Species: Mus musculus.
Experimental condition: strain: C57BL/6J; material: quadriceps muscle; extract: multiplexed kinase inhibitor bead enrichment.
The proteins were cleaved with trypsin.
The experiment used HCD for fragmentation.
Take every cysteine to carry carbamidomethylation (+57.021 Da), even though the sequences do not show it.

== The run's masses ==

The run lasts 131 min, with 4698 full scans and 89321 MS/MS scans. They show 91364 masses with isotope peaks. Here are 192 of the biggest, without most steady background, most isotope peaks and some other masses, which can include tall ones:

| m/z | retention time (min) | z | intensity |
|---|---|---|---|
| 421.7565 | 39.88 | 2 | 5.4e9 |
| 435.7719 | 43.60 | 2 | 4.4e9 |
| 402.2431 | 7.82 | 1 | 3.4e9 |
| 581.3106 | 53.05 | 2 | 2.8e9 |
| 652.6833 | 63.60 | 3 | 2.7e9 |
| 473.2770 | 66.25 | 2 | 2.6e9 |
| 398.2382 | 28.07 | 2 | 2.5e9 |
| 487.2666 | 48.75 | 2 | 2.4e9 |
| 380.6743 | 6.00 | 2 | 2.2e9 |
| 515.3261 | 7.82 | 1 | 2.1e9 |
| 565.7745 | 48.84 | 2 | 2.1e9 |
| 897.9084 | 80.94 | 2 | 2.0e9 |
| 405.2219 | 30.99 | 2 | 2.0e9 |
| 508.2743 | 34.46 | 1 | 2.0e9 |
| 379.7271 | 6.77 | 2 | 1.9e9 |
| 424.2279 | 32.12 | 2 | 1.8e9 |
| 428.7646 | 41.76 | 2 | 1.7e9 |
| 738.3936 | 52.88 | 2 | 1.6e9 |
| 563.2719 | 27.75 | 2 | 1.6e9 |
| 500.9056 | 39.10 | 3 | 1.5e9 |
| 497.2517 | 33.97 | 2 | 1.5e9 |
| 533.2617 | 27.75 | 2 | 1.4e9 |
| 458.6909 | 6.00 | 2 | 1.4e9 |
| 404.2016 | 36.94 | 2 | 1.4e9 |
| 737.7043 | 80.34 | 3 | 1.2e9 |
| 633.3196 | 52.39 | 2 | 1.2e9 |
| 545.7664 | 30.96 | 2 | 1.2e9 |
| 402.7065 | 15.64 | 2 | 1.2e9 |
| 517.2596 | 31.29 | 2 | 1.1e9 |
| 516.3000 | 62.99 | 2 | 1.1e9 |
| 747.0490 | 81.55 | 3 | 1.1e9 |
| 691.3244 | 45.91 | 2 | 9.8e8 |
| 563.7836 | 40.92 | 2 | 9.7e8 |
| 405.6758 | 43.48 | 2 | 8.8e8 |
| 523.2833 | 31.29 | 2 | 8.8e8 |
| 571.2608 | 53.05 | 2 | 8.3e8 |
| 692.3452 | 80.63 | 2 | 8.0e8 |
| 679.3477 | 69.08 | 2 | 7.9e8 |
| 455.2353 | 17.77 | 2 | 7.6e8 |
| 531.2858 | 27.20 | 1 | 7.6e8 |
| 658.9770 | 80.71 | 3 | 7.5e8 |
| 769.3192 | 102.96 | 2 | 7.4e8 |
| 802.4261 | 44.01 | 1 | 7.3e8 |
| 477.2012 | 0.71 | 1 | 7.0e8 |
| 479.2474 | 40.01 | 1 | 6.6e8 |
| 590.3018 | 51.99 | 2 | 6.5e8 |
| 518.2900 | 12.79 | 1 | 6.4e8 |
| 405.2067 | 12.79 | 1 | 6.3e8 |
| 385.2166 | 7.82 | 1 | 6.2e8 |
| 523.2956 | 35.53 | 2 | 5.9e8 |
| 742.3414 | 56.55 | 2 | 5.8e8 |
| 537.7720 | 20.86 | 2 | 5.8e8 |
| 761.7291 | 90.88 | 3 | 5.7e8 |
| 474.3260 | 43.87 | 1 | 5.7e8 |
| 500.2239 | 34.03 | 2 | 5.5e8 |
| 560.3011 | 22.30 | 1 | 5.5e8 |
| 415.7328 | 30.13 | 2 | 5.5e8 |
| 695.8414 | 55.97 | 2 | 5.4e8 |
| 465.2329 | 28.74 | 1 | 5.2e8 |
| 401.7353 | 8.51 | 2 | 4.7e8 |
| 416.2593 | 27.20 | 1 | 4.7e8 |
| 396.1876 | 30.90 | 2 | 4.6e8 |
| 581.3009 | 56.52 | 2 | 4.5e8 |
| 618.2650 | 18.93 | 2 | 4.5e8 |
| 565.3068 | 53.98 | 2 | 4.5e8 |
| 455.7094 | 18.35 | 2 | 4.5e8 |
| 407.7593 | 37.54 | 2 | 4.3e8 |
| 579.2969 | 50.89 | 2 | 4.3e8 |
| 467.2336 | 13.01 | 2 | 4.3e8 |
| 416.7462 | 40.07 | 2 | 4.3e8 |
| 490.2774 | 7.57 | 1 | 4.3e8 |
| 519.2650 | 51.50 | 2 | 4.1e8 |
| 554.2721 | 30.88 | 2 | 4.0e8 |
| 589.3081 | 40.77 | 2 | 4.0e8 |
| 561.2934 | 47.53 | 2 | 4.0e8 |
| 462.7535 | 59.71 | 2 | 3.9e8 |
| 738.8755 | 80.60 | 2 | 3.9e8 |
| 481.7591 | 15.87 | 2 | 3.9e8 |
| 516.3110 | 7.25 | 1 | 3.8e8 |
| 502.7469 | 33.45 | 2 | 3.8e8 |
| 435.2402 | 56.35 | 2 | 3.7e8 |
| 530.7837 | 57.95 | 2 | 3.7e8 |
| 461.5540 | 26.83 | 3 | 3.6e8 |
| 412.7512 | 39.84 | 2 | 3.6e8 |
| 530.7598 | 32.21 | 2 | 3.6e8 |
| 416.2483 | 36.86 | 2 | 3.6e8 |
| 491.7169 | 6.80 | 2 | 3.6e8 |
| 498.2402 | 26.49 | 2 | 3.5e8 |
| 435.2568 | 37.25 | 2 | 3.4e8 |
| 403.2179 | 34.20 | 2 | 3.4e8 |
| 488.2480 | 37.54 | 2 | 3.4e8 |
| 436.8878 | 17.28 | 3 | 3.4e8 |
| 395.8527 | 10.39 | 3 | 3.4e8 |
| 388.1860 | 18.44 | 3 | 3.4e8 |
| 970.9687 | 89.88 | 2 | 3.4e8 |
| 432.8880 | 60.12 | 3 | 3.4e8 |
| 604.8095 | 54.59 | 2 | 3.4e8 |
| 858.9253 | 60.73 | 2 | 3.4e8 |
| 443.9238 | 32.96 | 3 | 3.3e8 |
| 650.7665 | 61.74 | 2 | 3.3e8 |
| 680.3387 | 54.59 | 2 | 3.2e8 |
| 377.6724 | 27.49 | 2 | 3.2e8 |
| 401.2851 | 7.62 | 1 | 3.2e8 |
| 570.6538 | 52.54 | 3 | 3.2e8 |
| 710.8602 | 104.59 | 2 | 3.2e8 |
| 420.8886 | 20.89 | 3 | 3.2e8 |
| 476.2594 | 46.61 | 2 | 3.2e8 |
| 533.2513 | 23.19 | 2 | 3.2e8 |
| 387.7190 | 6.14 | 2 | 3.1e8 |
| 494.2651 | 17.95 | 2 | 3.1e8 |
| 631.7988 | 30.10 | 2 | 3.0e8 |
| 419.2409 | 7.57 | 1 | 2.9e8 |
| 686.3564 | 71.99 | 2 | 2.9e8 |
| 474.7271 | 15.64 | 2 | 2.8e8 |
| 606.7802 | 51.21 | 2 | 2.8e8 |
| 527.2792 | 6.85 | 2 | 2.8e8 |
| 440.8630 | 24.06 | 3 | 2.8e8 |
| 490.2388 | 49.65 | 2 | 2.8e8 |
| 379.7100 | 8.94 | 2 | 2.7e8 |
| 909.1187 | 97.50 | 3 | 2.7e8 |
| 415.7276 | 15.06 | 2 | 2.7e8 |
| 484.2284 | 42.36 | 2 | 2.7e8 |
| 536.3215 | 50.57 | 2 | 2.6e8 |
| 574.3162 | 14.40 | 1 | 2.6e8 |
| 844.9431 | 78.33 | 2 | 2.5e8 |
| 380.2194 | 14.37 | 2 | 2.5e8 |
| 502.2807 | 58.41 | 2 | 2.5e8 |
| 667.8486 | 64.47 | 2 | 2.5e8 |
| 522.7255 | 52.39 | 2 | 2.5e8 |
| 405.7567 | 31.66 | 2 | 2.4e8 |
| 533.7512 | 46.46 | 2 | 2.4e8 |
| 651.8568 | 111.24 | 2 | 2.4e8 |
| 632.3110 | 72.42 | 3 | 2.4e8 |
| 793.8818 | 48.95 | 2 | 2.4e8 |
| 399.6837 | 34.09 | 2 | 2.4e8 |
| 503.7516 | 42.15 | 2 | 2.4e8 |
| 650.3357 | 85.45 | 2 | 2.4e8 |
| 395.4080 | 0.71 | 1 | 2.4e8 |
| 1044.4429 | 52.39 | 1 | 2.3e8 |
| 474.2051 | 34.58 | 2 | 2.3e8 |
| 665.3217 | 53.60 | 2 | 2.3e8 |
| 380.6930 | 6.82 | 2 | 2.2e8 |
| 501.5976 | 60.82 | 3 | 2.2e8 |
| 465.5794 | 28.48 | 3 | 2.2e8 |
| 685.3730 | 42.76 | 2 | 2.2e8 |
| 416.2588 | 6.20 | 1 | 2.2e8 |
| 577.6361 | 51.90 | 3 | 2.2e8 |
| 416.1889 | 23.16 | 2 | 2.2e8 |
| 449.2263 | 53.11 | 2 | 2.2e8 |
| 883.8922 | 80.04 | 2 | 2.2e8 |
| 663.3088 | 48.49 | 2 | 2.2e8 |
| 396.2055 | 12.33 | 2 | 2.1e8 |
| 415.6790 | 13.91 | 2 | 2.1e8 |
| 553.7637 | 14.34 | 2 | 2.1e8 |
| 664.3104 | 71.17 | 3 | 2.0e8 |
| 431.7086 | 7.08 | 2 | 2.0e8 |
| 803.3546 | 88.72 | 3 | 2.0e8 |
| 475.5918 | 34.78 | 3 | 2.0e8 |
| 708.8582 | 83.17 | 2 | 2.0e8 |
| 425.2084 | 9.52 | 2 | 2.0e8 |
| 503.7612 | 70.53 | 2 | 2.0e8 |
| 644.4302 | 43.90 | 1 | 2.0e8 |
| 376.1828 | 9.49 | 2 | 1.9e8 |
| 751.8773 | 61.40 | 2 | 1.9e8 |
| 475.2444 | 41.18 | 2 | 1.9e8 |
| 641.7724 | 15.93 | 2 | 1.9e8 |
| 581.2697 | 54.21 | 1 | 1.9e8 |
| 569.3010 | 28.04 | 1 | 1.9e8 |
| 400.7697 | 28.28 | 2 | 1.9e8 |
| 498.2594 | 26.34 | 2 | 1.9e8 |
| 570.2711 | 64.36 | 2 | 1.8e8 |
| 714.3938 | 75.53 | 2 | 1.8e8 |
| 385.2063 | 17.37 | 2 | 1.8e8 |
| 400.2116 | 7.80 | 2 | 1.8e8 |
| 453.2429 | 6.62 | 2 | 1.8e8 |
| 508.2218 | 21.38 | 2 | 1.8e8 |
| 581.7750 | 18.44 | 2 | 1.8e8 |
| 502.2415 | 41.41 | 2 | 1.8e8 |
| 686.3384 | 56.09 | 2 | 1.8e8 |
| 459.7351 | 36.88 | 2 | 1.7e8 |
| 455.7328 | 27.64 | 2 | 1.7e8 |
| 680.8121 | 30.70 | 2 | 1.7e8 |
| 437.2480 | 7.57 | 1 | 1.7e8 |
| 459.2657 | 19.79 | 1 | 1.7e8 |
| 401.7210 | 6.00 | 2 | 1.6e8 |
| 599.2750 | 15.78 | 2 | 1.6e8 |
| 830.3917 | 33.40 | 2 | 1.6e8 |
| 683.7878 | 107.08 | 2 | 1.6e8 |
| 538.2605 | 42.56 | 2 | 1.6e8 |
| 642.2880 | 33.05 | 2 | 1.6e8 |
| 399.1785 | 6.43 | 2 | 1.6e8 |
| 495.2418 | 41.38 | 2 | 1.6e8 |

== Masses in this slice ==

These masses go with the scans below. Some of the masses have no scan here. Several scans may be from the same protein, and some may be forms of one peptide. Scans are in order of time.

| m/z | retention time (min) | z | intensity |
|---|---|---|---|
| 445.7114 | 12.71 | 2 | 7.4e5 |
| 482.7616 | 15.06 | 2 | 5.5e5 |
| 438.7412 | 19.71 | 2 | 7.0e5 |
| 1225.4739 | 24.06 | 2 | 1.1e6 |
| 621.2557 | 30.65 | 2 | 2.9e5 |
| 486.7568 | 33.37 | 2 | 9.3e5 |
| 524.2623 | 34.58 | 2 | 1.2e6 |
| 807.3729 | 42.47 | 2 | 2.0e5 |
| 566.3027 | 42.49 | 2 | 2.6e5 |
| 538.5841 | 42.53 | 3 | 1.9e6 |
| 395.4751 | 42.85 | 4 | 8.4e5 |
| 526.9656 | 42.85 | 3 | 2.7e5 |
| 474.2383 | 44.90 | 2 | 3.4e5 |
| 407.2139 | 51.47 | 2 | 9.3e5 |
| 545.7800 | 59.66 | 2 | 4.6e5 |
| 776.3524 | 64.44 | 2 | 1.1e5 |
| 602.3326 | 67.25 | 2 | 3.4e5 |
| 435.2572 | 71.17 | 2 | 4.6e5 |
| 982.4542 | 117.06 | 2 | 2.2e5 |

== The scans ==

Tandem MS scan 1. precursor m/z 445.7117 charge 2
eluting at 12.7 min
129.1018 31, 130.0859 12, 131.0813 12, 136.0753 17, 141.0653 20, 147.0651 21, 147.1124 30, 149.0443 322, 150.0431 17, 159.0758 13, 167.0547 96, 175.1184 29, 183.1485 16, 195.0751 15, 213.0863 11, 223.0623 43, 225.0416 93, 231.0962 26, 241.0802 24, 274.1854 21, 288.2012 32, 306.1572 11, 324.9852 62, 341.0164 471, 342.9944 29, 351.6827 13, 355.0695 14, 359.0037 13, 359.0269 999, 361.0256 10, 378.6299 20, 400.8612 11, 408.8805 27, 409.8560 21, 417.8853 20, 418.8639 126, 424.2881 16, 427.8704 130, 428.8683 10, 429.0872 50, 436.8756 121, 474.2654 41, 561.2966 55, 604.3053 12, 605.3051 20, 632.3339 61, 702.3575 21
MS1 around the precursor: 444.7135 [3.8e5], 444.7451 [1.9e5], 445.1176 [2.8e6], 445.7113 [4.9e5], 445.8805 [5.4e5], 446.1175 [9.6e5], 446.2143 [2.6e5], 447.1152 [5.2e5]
Best candidate: EEASGELR (good)
Peak identities: 632.3339 (y6) | 561.2966 (y5) | 474.2654 (y4) | 288.2012 (y2) | 175.1184 (y1) | 231.0962 (a2) | 241.0802 (b2-H2O)

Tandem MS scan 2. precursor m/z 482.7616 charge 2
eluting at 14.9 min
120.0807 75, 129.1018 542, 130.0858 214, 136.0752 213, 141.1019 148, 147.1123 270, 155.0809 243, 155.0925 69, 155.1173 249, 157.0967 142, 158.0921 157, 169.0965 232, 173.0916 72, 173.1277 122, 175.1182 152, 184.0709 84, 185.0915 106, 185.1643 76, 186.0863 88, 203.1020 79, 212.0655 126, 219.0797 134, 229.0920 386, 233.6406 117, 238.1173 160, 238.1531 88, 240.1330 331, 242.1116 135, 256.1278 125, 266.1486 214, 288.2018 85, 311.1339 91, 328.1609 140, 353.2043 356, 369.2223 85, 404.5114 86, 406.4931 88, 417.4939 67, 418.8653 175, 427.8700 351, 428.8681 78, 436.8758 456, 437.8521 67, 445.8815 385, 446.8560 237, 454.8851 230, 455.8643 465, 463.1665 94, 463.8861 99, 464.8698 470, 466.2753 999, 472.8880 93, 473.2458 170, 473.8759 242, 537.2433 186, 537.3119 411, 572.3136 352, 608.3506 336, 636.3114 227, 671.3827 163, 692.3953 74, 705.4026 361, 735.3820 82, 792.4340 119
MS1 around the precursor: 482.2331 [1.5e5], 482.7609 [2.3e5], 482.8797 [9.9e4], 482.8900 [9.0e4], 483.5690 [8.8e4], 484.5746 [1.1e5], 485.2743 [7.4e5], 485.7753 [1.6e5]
Best candidate: ATSPAAPPPR (firm)
Peak identities: 466.2753 (y4) | 537.3119 (y5) | 705.4026 (y7) | 353.2043 (y7++) | 608.3506 (y6) | 240.1330 (internal PAA) | 155.0809 (b2-H2O) | 266.1486 (internal APP) | 238.1173 (internal SPA-H2O) | 158.0921 (y1-NH3) | 175.1182 (y1) | 242.1116 (b3-H2O) | 256.1278 (internal SPA) | 792.4340 (y8) | 369.2223 (y3) | 173.0916 (b2)

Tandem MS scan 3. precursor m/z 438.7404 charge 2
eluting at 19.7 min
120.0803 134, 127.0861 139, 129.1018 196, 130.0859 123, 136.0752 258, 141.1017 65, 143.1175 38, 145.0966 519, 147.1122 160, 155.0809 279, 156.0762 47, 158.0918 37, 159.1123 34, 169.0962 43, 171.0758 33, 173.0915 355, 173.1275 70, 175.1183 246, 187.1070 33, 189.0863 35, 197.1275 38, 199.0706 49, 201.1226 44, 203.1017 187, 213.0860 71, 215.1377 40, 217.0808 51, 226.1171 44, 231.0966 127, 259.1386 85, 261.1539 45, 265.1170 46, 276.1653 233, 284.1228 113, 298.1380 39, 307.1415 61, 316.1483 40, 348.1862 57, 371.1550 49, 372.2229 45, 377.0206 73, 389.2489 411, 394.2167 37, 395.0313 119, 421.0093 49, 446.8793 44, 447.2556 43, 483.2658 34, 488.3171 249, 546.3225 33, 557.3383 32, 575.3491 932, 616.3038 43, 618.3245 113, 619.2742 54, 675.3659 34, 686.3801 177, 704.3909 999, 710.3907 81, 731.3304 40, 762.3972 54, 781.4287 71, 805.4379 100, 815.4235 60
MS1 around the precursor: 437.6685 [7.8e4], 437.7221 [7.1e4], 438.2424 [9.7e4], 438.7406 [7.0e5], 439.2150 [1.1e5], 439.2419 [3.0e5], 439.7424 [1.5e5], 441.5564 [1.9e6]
Best candidate: ATESVITR (firm)
Peak identities: 704.3909 (y6) | 575.3491 (y5) | 145.0966 (a2) | 389.2489 (y3) | 173.0915 (b2) | 155.0809 (b2-H2O) | 488.3171 (y4) | 175.1183 (y1) | 276.1653 (y2) | 203.1017 (internal TE-CO) | 686.3801 (y6-H2O) | 231.0966 (internal TE) | 284.1228 (b3-H2O) | 805.4379 (y7) | 259.1386 (y2-NH3) | 213.0860 (internal TE-H2O) | 217.0808 (internal ES) | 371.1550 (b4-H2O) | 199.0706 (internal ES-H2O) | 372.2229 (y3-NH3) | 169.0962 (internal SV-H2O) | 215.1377 (internal IT) | 316.1483 (internal ESV) | 298.1380 (internal ESV-H2O) | 197.1275 (internal IT-H2O) | 158.0918 (y1-NH3) | 394.2167 (y7-H2O++) | 189.0863 (internal ES-CO) | 159.1123 (internal SV-CO) | 187.1070 (internal SV) | 557.3383 (y5-H2O)
Probably mixed in: LSEVVGSGK/2 at m/z 438.24, with 147.1122 (y1) | 201.1226 (b2) | 348.1862 (y4) | 447.2556 (y5) | 546.3225 (y6) | 675.3659 (y7) | 762.3972 (y8)

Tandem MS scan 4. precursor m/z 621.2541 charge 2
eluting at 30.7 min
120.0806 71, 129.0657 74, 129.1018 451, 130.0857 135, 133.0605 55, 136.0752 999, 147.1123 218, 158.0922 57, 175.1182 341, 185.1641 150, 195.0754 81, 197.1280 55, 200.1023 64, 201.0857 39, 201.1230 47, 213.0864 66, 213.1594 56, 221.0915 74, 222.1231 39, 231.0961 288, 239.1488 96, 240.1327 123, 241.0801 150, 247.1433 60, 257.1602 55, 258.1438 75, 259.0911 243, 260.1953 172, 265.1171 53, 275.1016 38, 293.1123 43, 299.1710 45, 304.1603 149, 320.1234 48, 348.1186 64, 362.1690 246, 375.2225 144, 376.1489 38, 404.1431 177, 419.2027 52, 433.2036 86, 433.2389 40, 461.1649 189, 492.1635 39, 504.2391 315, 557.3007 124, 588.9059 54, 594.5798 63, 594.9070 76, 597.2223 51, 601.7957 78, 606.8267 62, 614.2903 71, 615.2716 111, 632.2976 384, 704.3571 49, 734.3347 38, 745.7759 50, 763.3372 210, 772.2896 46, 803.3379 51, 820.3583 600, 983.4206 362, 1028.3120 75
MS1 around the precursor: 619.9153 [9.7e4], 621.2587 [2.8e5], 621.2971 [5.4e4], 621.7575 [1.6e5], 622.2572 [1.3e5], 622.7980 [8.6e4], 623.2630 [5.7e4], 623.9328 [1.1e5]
Best candidate: EEYGMQAEER (firm)
Peak identities: 136.0752 (immonium Y) | 820.3583 (y7) | 632.2976 (y5) | 983.4206 (y8) | 175.1182 (y1) | 504.2391 (y4) | 231.0961 (a2) | 259.0911 (b2) | 763.3372 (y6) | 461.1649 (b4-H2O) | 404.1431 (b3-H2O) | 241.0801 (b2-H2O) | 304.1603 (y2) | 615.2716 (y5-NH3) | 433.2036 (y3) | 221.0915 (internal YG) | 614.2903 (y5-H2O) | 200.1023 (internal QA) | 158.0922 (y1-NH3) | 265.1171 (internal EY-CO) | 803.3379 (y7-NH3) | 293.1123 (internal EY) | 201.0857 (internal AE) | 275.1016 (internal EY-H2O)

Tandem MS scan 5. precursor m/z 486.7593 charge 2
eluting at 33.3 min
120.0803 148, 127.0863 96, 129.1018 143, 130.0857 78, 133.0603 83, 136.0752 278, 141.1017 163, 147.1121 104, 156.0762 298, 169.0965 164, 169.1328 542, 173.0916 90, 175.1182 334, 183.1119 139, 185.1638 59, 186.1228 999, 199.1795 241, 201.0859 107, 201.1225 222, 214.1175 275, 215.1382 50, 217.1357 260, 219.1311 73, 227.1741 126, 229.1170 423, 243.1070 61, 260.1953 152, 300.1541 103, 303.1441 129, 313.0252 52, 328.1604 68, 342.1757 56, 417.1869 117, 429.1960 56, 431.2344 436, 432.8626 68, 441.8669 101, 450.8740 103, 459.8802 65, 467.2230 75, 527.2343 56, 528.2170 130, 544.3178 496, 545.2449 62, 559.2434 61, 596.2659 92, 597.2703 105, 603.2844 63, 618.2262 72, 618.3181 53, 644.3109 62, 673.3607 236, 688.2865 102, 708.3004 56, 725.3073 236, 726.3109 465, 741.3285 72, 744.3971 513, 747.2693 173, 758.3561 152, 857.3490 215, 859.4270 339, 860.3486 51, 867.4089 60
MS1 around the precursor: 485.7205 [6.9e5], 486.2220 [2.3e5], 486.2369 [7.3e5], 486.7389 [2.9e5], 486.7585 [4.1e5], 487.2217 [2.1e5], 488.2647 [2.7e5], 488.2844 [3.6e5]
Best candidate: LDAELGAQR (firm)
Peak identities: 744.3971 (y7) | 544.3178 (y5) | 431.2344 (y4) | 229.1170 (b2) | 859.4270 (y8) | 175.1182 (y1) | 673.3607 (y6) | 201.1225 (a2) | 300.1541 (b3) | 429.1960 (b4)

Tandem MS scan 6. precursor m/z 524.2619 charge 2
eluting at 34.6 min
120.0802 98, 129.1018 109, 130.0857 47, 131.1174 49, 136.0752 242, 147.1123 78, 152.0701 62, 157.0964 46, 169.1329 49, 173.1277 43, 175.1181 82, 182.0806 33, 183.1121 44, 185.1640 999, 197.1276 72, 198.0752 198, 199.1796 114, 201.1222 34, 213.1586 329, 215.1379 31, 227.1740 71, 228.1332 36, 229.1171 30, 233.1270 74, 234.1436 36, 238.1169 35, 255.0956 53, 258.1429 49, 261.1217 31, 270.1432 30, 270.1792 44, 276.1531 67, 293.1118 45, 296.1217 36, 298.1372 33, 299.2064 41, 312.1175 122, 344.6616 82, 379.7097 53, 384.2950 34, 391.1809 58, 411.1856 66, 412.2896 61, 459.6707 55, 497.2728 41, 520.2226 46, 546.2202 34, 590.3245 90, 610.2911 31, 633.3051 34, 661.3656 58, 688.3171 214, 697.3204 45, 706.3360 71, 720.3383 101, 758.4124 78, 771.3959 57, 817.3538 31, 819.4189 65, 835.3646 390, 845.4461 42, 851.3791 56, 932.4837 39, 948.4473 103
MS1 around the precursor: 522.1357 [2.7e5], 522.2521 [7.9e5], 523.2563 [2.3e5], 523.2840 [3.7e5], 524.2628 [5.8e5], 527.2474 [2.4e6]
Best candidate: VIDSLEDEK (firm)
Peak identities: 185.1640 (a2) | 835.3646 (y7) | 213.1586 (b2) | 129.1018 (y1-H2O) | 948.4473 (y8) | 720.3383 (y6) | 147.1123 (y1) | 276.1531 (y2) | 391.1809 (y3) | 258.1429 (y2-H2O) | 130.0857 (y1-NH3) | 520.2226 (y4) | 183.1121 (internal SL-H2O) | 173.1277 (internal SL-CO) | 201.1222 (internal SL) | 633.3051 (y5) | 817.3538 (y7-H2O) | 229.1171 (internal ID)

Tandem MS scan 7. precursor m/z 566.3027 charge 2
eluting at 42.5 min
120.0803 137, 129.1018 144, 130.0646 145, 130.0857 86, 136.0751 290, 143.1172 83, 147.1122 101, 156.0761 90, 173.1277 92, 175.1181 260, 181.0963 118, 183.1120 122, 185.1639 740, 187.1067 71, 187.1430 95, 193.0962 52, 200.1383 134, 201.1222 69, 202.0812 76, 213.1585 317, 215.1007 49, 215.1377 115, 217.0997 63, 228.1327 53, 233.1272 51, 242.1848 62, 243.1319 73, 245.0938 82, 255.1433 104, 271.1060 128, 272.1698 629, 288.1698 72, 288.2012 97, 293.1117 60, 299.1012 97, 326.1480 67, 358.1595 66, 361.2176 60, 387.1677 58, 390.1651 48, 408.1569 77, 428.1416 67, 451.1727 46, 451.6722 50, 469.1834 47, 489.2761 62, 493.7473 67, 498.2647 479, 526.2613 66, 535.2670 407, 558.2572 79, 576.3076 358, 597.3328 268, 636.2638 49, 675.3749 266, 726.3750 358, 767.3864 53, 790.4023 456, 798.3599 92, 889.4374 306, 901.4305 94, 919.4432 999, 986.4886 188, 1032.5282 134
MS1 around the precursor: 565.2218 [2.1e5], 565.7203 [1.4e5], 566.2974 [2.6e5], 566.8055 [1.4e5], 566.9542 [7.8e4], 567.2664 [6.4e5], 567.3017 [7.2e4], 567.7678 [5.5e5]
Best candidate: VLEDVSQSVR (firm)
Peak identities: 919.4432 (y8) | 185.1639 (a2) | 790.4023 (y7) | 576.3076 (y5) | 213.1585 (b2) | 675.3749 (y6) | 175.1181 (y1) | 1032.5282 (y9) | 901.4305 (y8-H2O) | 358.1595 (internal LED) | 489.2761 (y4) | 361.2176 (y3)

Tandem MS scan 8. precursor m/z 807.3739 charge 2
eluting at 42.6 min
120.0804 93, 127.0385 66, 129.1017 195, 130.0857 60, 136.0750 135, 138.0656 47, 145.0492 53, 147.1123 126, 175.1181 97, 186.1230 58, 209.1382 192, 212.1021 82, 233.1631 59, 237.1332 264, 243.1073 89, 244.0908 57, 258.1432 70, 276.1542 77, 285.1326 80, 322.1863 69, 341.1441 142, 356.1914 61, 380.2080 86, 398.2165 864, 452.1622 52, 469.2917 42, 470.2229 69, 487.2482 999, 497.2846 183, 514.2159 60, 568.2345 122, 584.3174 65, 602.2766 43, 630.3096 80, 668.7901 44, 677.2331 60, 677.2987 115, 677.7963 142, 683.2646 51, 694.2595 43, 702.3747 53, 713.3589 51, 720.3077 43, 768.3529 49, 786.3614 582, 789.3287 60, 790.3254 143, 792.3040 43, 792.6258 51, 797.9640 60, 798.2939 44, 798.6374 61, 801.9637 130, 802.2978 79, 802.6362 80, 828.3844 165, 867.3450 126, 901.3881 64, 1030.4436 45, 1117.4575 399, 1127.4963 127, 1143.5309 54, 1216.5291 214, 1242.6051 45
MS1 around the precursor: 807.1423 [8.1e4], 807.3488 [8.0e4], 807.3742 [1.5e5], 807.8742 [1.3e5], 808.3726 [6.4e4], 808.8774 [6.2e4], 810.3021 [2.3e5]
Best candidate: LFHVSEDPSDPNEK (firm)
Peak identities: 487.2482 (y4) | 398.2165 (b3) | 786.3614 (y7) | 1117.4575 (y10) | 237.1332 (internal HV) | 1216.5291 (y11) | 129.1017 (y1-H2O) | 209.1382 (internal HV-CO) | 497.2846 (b4) | 828.3844 (b7) | 341.1441 (internal PNE) | 677.7963 (y12++ M+1) | 1127.4963 (b10) | 147.1123 (y1) | 677.2987 (y12++) | 120.0804 (immonium F) | 380.2080 (b3-H2O) | 212.1021 (internal PN) | 285.1326 (internal FH) | 276.1542 (y2) | 258.1432 (y2-H2O) | 470.2229 (y4-NH3) | 584.3174 (b5) | 901.3881 (y8) | 130.0857 (y1-NH3) | 233.1631 (a2) | 244.0908 (internal NE) | 713.3589 (b6) | 768.3529 (y7-H2O) | 668.7901 (y12-NH3++) | 602.2766 (y5) | 469.2917 (a4)

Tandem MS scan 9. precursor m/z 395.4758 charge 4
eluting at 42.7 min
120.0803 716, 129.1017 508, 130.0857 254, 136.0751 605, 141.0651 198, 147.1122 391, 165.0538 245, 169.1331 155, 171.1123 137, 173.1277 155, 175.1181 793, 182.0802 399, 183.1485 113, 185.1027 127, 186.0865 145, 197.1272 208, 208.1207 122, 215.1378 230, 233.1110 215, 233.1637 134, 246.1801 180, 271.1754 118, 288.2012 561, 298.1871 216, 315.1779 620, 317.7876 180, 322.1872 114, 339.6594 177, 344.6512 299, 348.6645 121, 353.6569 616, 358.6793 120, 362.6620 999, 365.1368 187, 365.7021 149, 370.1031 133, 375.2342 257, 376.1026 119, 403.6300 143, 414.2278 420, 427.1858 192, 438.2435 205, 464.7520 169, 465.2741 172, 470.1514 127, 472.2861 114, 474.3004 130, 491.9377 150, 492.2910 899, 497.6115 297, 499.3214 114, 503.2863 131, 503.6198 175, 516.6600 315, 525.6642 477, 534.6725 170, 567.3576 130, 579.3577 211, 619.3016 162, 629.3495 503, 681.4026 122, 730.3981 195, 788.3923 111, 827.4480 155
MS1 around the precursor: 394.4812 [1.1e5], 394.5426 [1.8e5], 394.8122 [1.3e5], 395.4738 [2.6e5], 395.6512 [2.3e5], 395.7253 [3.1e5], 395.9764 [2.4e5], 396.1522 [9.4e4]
Best candidate: ANLRPVTPTHGFLR (firm)
Peak identities: 492.2910 (y4) | 175.1181 (y1) | 120.0803 (immonium F) | 315.1779 (y5++) | 288.2012 (y2) | 629.3495 (y5) | 414.2278 (y7++) | 438.2435 (b4-NH3) | 730.3981 (y6) | 503.6198 (y13+++ M+1) | 465.2741 (y12+++) | 464.7520 (y8++) | 827.4480 (y7) | 365.7021 (y6++) | 186.0865 (b2) | 503.2863 (y13+++) | 271.1754 (a3)

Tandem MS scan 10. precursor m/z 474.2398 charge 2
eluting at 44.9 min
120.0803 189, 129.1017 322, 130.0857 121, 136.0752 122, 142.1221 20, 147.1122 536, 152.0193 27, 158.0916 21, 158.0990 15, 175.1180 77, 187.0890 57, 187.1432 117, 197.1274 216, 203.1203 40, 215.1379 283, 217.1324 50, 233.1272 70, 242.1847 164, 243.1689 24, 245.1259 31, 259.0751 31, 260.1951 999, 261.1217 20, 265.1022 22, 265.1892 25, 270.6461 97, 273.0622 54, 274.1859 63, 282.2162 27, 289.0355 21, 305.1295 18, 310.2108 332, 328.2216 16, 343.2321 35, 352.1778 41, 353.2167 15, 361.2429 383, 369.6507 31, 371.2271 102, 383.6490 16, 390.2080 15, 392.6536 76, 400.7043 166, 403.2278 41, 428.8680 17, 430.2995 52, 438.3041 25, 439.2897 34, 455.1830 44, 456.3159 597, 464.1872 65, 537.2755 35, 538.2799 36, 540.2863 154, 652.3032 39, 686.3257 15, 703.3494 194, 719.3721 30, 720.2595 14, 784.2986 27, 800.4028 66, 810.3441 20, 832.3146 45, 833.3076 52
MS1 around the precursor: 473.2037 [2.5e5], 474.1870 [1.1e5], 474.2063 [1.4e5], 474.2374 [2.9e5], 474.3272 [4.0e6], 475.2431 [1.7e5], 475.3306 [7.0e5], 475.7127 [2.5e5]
Best candidate: FPYHEVR (firm)
Peak identities: 703.3494 (y5) | 120.0803 (immonium F) | 400.7043 (y6++) | 540.2863 (y4) | 136.0752 (immonium Y) | 270.6461 (y4++) | 175.1180 (y1) | 800.4028 (y6) | 274.1859 (y2) | 217.1324 (a2) | 352.1778 (y5++) | 403.2278 (y3) | 245.1259 (b2) | 158.0916 (y1-NH3) | 686.3257 (y5-NH3)

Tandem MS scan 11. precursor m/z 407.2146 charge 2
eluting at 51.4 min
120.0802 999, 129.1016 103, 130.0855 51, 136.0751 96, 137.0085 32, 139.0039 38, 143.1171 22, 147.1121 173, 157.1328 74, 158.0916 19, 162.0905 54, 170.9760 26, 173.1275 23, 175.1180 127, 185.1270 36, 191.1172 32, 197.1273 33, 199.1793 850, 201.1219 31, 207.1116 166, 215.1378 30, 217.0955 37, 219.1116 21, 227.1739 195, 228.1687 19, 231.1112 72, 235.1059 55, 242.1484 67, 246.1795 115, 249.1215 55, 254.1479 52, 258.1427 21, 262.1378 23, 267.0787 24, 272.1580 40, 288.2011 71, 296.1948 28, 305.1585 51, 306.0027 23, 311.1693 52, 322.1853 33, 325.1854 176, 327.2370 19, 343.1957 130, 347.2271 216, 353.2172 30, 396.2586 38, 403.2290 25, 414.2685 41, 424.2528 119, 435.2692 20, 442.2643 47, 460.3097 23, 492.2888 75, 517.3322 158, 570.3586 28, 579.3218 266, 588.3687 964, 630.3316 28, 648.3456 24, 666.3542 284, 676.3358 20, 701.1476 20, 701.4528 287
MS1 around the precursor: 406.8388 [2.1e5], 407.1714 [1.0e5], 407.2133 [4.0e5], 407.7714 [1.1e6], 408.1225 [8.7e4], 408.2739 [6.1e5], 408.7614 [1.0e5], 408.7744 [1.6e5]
Best candidate: FSSGLFR (firm)
Peak identities: 120.0802 (immonium F) | 666.3542 (y6) | 579.3218 (y5) | 207.1116 (a2) | 175.1180 (y1) | 492.2888 (y4) | 235.1059 (b2) | 305.1585 (y2-NH3) | 217.0955 (b2-H2O) | 322.1853 (y2) | 648.3456 (y6-H2O) | 258.1427 (internal SGL) | 435.2692 (y3) | 158.0916 (y1-NH3)

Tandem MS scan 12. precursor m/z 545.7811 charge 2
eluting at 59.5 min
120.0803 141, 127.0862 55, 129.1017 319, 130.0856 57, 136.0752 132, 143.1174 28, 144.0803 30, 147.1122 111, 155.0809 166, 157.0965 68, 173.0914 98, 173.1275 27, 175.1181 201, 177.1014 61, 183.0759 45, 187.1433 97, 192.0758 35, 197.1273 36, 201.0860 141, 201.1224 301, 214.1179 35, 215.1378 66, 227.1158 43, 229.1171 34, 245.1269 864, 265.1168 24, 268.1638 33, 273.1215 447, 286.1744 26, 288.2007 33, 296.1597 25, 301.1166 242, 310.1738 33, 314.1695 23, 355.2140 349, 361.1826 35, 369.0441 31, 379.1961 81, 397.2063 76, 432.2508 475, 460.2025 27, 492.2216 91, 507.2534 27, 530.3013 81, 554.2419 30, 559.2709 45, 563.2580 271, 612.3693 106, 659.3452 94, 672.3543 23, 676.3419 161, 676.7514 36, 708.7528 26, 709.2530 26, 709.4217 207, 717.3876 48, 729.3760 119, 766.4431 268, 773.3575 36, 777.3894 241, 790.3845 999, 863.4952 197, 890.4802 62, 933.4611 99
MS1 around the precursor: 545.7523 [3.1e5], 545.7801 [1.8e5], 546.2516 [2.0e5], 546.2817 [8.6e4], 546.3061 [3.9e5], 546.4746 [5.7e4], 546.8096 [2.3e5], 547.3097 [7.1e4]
Best candidate: EALTLAMADR (firm)
Peak identities: 273.1215 (y2-NH3) | 563.2580 (y5) | 777.3894 (y7) | 175.1181 (y1) | 676.3419 (y6) | 201.0860 (b2) | 173.0914 (a2) | 492.2216 (y4) | 397.2063 (b4-H2O) | 890.4802 (y8) | 183.0759 (b2-H2O) | 361.1826 (y3) | 286.1744 (a3) | 296.1597 (b3-H2O) | 314.1695 (b3)

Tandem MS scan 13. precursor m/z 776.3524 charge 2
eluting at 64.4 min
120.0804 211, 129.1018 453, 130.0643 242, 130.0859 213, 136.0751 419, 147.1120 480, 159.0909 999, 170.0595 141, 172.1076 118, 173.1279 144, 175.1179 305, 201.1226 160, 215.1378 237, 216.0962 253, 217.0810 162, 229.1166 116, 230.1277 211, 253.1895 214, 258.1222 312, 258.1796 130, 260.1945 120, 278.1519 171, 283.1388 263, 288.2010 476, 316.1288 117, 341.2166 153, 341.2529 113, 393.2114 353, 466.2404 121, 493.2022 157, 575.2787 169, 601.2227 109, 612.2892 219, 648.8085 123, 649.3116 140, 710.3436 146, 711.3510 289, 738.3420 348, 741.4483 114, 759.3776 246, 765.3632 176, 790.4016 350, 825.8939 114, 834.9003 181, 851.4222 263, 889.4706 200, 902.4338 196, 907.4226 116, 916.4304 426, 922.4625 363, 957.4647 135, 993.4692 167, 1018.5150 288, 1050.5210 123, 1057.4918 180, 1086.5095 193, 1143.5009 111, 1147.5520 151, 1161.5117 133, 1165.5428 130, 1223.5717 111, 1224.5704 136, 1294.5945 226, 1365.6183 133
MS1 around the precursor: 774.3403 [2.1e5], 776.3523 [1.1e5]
Best candidate: WAEDQALYAEEAR (firm)
Peak identities: 159.0909 (immonium W) | 136.0751 (immonium Y) | 922.4625 (y8) | 738.3420 (y6) | 258.1222 (b2) | 175.1179 (y1) | 851.4222 (y7) | 1294.5945 (y11) | 230.1277 (a2) | 575.2787 (y5) | 1147.5520 (y10-H2O) | 1365.6183 (y12) | 1165.5428 (y10) | 1050.5210 (y9)

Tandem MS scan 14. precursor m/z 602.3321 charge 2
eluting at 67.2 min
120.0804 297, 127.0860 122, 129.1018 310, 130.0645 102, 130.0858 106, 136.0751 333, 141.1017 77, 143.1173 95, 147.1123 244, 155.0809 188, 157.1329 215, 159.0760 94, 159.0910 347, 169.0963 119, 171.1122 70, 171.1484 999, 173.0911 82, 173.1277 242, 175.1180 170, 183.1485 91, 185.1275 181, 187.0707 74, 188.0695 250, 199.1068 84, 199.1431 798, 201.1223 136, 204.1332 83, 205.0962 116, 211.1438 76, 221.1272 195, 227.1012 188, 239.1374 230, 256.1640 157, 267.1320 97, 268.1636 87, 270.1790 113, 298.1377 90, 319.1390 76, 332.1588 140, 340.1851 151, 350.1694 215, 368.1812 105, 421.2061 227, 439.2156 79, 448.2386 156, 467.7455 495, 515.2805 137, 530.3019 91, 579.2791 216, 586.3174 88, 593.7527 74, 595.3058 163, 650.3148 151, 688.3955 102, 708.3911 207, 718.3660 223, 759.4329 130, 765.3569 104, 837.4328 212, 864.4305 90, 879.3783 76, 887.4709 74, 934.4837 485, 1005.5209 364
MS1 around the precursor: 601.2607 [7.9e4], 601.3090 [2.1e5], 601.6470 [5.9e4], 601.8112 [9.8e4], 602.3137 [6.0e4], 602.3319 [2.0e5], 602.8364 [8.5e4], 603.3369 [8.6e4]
Best candidate: VVAPELFTAEK (firm)
Peak identities: 171.1484 (a2) | 199.1431 (b2) | 467.7455 (y8++) | 934.4837 (y8) | 1005.5209 (y9) | 129.1018 (y1-H2O) | 120.0804 (immonium F) | 147.1123 (y1) | 837.4328 (y7) | 708.3911 (y6) | 595.3058 (y5) | 448.2386 (y4) | 340.1851 (internal PEL) | 270.1790 (b3) | 130.0858 (y1-NH3) | 298.1377 (internal APE) | 268.1636 (internal VAP)

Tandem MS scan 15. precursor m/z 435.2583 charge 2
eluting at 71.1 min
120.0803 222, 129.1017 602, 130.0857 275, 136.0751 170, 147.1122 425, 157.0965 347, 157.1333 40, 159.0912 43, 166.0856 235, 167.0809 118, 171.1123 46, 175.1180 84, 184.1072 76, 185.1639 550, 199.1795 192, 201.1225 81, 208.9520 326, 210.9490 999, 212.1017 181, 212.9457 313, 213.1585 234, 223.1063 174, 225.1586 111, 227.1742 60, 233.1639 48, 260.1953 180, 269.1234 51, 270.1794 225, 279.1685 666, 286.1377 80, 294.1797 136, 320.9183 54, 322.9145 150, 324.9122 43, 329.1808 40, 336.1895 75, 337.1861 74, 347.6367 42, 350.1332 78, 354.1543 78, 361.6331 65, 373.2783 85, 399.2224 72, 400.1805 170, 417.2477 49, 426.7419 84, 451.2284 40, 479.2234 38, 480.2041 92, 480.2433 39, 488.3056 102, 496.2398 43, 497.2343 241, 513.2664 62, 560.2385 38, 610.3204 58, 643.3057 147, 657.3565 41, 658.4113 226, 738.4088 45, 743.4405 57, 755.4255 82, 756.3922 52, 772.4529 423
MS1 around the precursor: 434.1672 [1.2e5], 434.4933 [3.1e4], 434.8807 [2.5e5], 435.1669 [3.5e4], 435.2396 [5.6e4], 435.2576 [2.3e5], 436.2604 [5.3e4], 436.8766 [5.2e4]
Best candidate: PNGLDILK (firm)
Peak identities: 129.1017 (y1-H2O) | 147.1122 (y1) | 772.4529 (y7) | 130.0857 (y1-NH3) | 497.2343 (b5) | 658.4113 (y6) | 212.1017 (b2) | 260.1953 (y2) | 400.1805 (internal NGLD) | 488.3056 (y4) | 480.2041 (b5-NH3) | 373.2783 (y3) | 426.7419 (p-NH3++) | 755.4255 (y7-NH3) | 286.1377 (internal GLD) | 184.1072 (a2) | 399.2224 (internal GLDI) | 610.3204 (b6) | 269.1234 (b3) | 479.2234 (b5-H2O)

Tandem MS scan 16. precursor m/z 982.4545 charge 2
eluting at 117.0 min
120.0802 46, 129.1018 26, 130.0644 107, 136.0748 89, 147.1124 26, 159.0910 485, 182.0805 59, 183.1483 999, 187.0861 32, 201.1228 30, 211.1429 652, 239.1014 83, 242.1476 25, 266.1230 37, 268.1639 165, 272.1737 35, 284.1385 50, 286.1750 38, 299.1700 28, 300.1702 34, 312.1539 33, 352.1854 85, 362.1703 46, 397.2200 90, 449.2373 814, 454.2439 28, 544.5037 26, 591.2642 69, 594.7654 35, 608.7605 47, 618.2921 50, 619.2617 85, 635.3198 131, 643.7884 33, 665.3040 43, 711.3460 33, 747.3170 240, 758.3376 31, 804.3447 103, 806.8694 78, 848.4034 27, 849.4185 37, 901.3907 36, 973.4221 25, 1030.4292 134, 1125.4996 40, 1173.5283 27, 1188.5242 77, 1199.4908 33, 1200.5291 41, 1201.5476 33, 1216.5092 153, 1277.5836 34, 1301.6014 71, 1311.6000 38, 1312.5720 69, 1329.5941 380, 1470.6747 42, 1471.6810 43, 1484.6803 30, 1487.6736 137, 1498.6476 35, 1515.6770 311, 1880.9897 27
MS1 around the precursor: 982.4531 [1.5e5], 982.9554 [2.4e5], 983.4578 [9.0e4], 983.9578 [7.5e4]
Best candidate: GFNYHQGPEWLWPIGY (firm)
Peak identities: 183.1483 (internal PI-CO) | 449.2373 (y4) | 211.1429 (internal PI) | 159.0910 (immonium W) | 1329.5941 (b11) | 1515.6770 (b12) | 747.3170 (b6) | 268.1639 (internal PIG) | 1216.5092 (b10) | 1487.6736 (a12) | 1030.4292 (b9) | 635.3198 (y5) | 804.3447 (b7) | 397.2200 (internal LWP) | 136.0748 (immonium Y) | 619.2617 (b5) | 352.1854 (y3) | 239.1014 (y2) | 806.8694 (b13++) | 1188.5242 (a10) | 1301.6014 (a11) | 591.2642 (a5) | 1312.5720 (b11-NH3) | 182.0805 (y1) | 284.1385 (internal WP) | 608.7605 (b10++) | 120.0802 (immonium F) | 665.3040 (b11++) | 1311.6000 (b11-H2O) | 266.1230 (internal HQ) | 901.3907 (b8) | 1498.6476 (b12-NH3) | 272.1737 (internal WL-CO) | 300.1702 (internal WL) | 1199.4908 (b10-NH3) | 187.0861 (b2-H2O) | 758.3376 (b12++) | 454.2439 (internal WPIG)

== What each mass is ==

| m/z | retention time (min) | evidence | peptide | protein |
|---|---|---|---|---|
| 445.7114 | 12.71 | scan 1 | EEASGELR | Synm |
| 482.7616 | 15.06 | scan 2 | ATSPAAPPPR | Synm |
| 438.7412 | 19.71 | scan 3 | ATESVITR | Synm |
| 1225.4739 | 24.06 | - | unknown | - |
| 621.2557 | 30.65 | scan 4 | EEYGMQAEER | Synm |
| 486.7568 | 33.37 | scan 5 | LDAELGAQR | Synm |
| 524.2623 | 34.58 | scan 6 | VIDSLEDEK | Synm |
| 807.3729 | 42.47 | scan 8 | LFHVSEDPSDPNEK | Agl |
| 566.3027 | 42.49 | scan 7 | VLEDVSQSVR | Synm |
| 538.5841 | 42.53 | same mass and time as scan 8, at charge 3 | LFHVSEDPSDPNEK | Agl |
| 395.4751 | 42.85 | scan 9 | ANLRPVTPTHGFLR | Synm |
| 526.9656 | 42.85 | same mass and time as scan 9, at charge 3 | ANLRPVTPTHGFLR | Synm |
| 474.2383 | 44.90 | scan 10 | FPYHEVR | Agl |
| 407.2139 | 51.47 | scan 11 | FSSGLFR | Agl |
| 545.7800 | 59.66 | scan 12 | EALTLAMADR | Synm |
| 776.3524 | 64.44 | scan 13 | WAEDQALYAEEAR | Synm |
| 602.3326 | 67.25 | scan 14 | VVAPELFTAEK | Agl |
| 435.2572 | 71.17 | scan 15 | PNGLDILK | Agl |
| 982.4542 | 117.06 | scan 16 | GFNYHQGPEWLWPIGY | Agl |

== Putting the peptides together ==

- Scans 1, 2, 3, 4, 5, 6, 7, 9, 12 and 13: 10 peptides of Synemin (Synm, Q70IV5). These scans cover residues 53-65, 109-117, 170-179, 260-269, 272-290, 424-437, 463-470, 910-917 and 1116-1125 of its 1561 residues.
- Scans 8, 10, 11, 14, 15 and 16: 6 peptides of Glycogen debranching enzyme (Agl, F8VPN4). These scans cover residues 1091-1097, 1169-1176, 1306-1312, 1338-1351, 1386-1396 and 1442-1457 of its 1532 residues.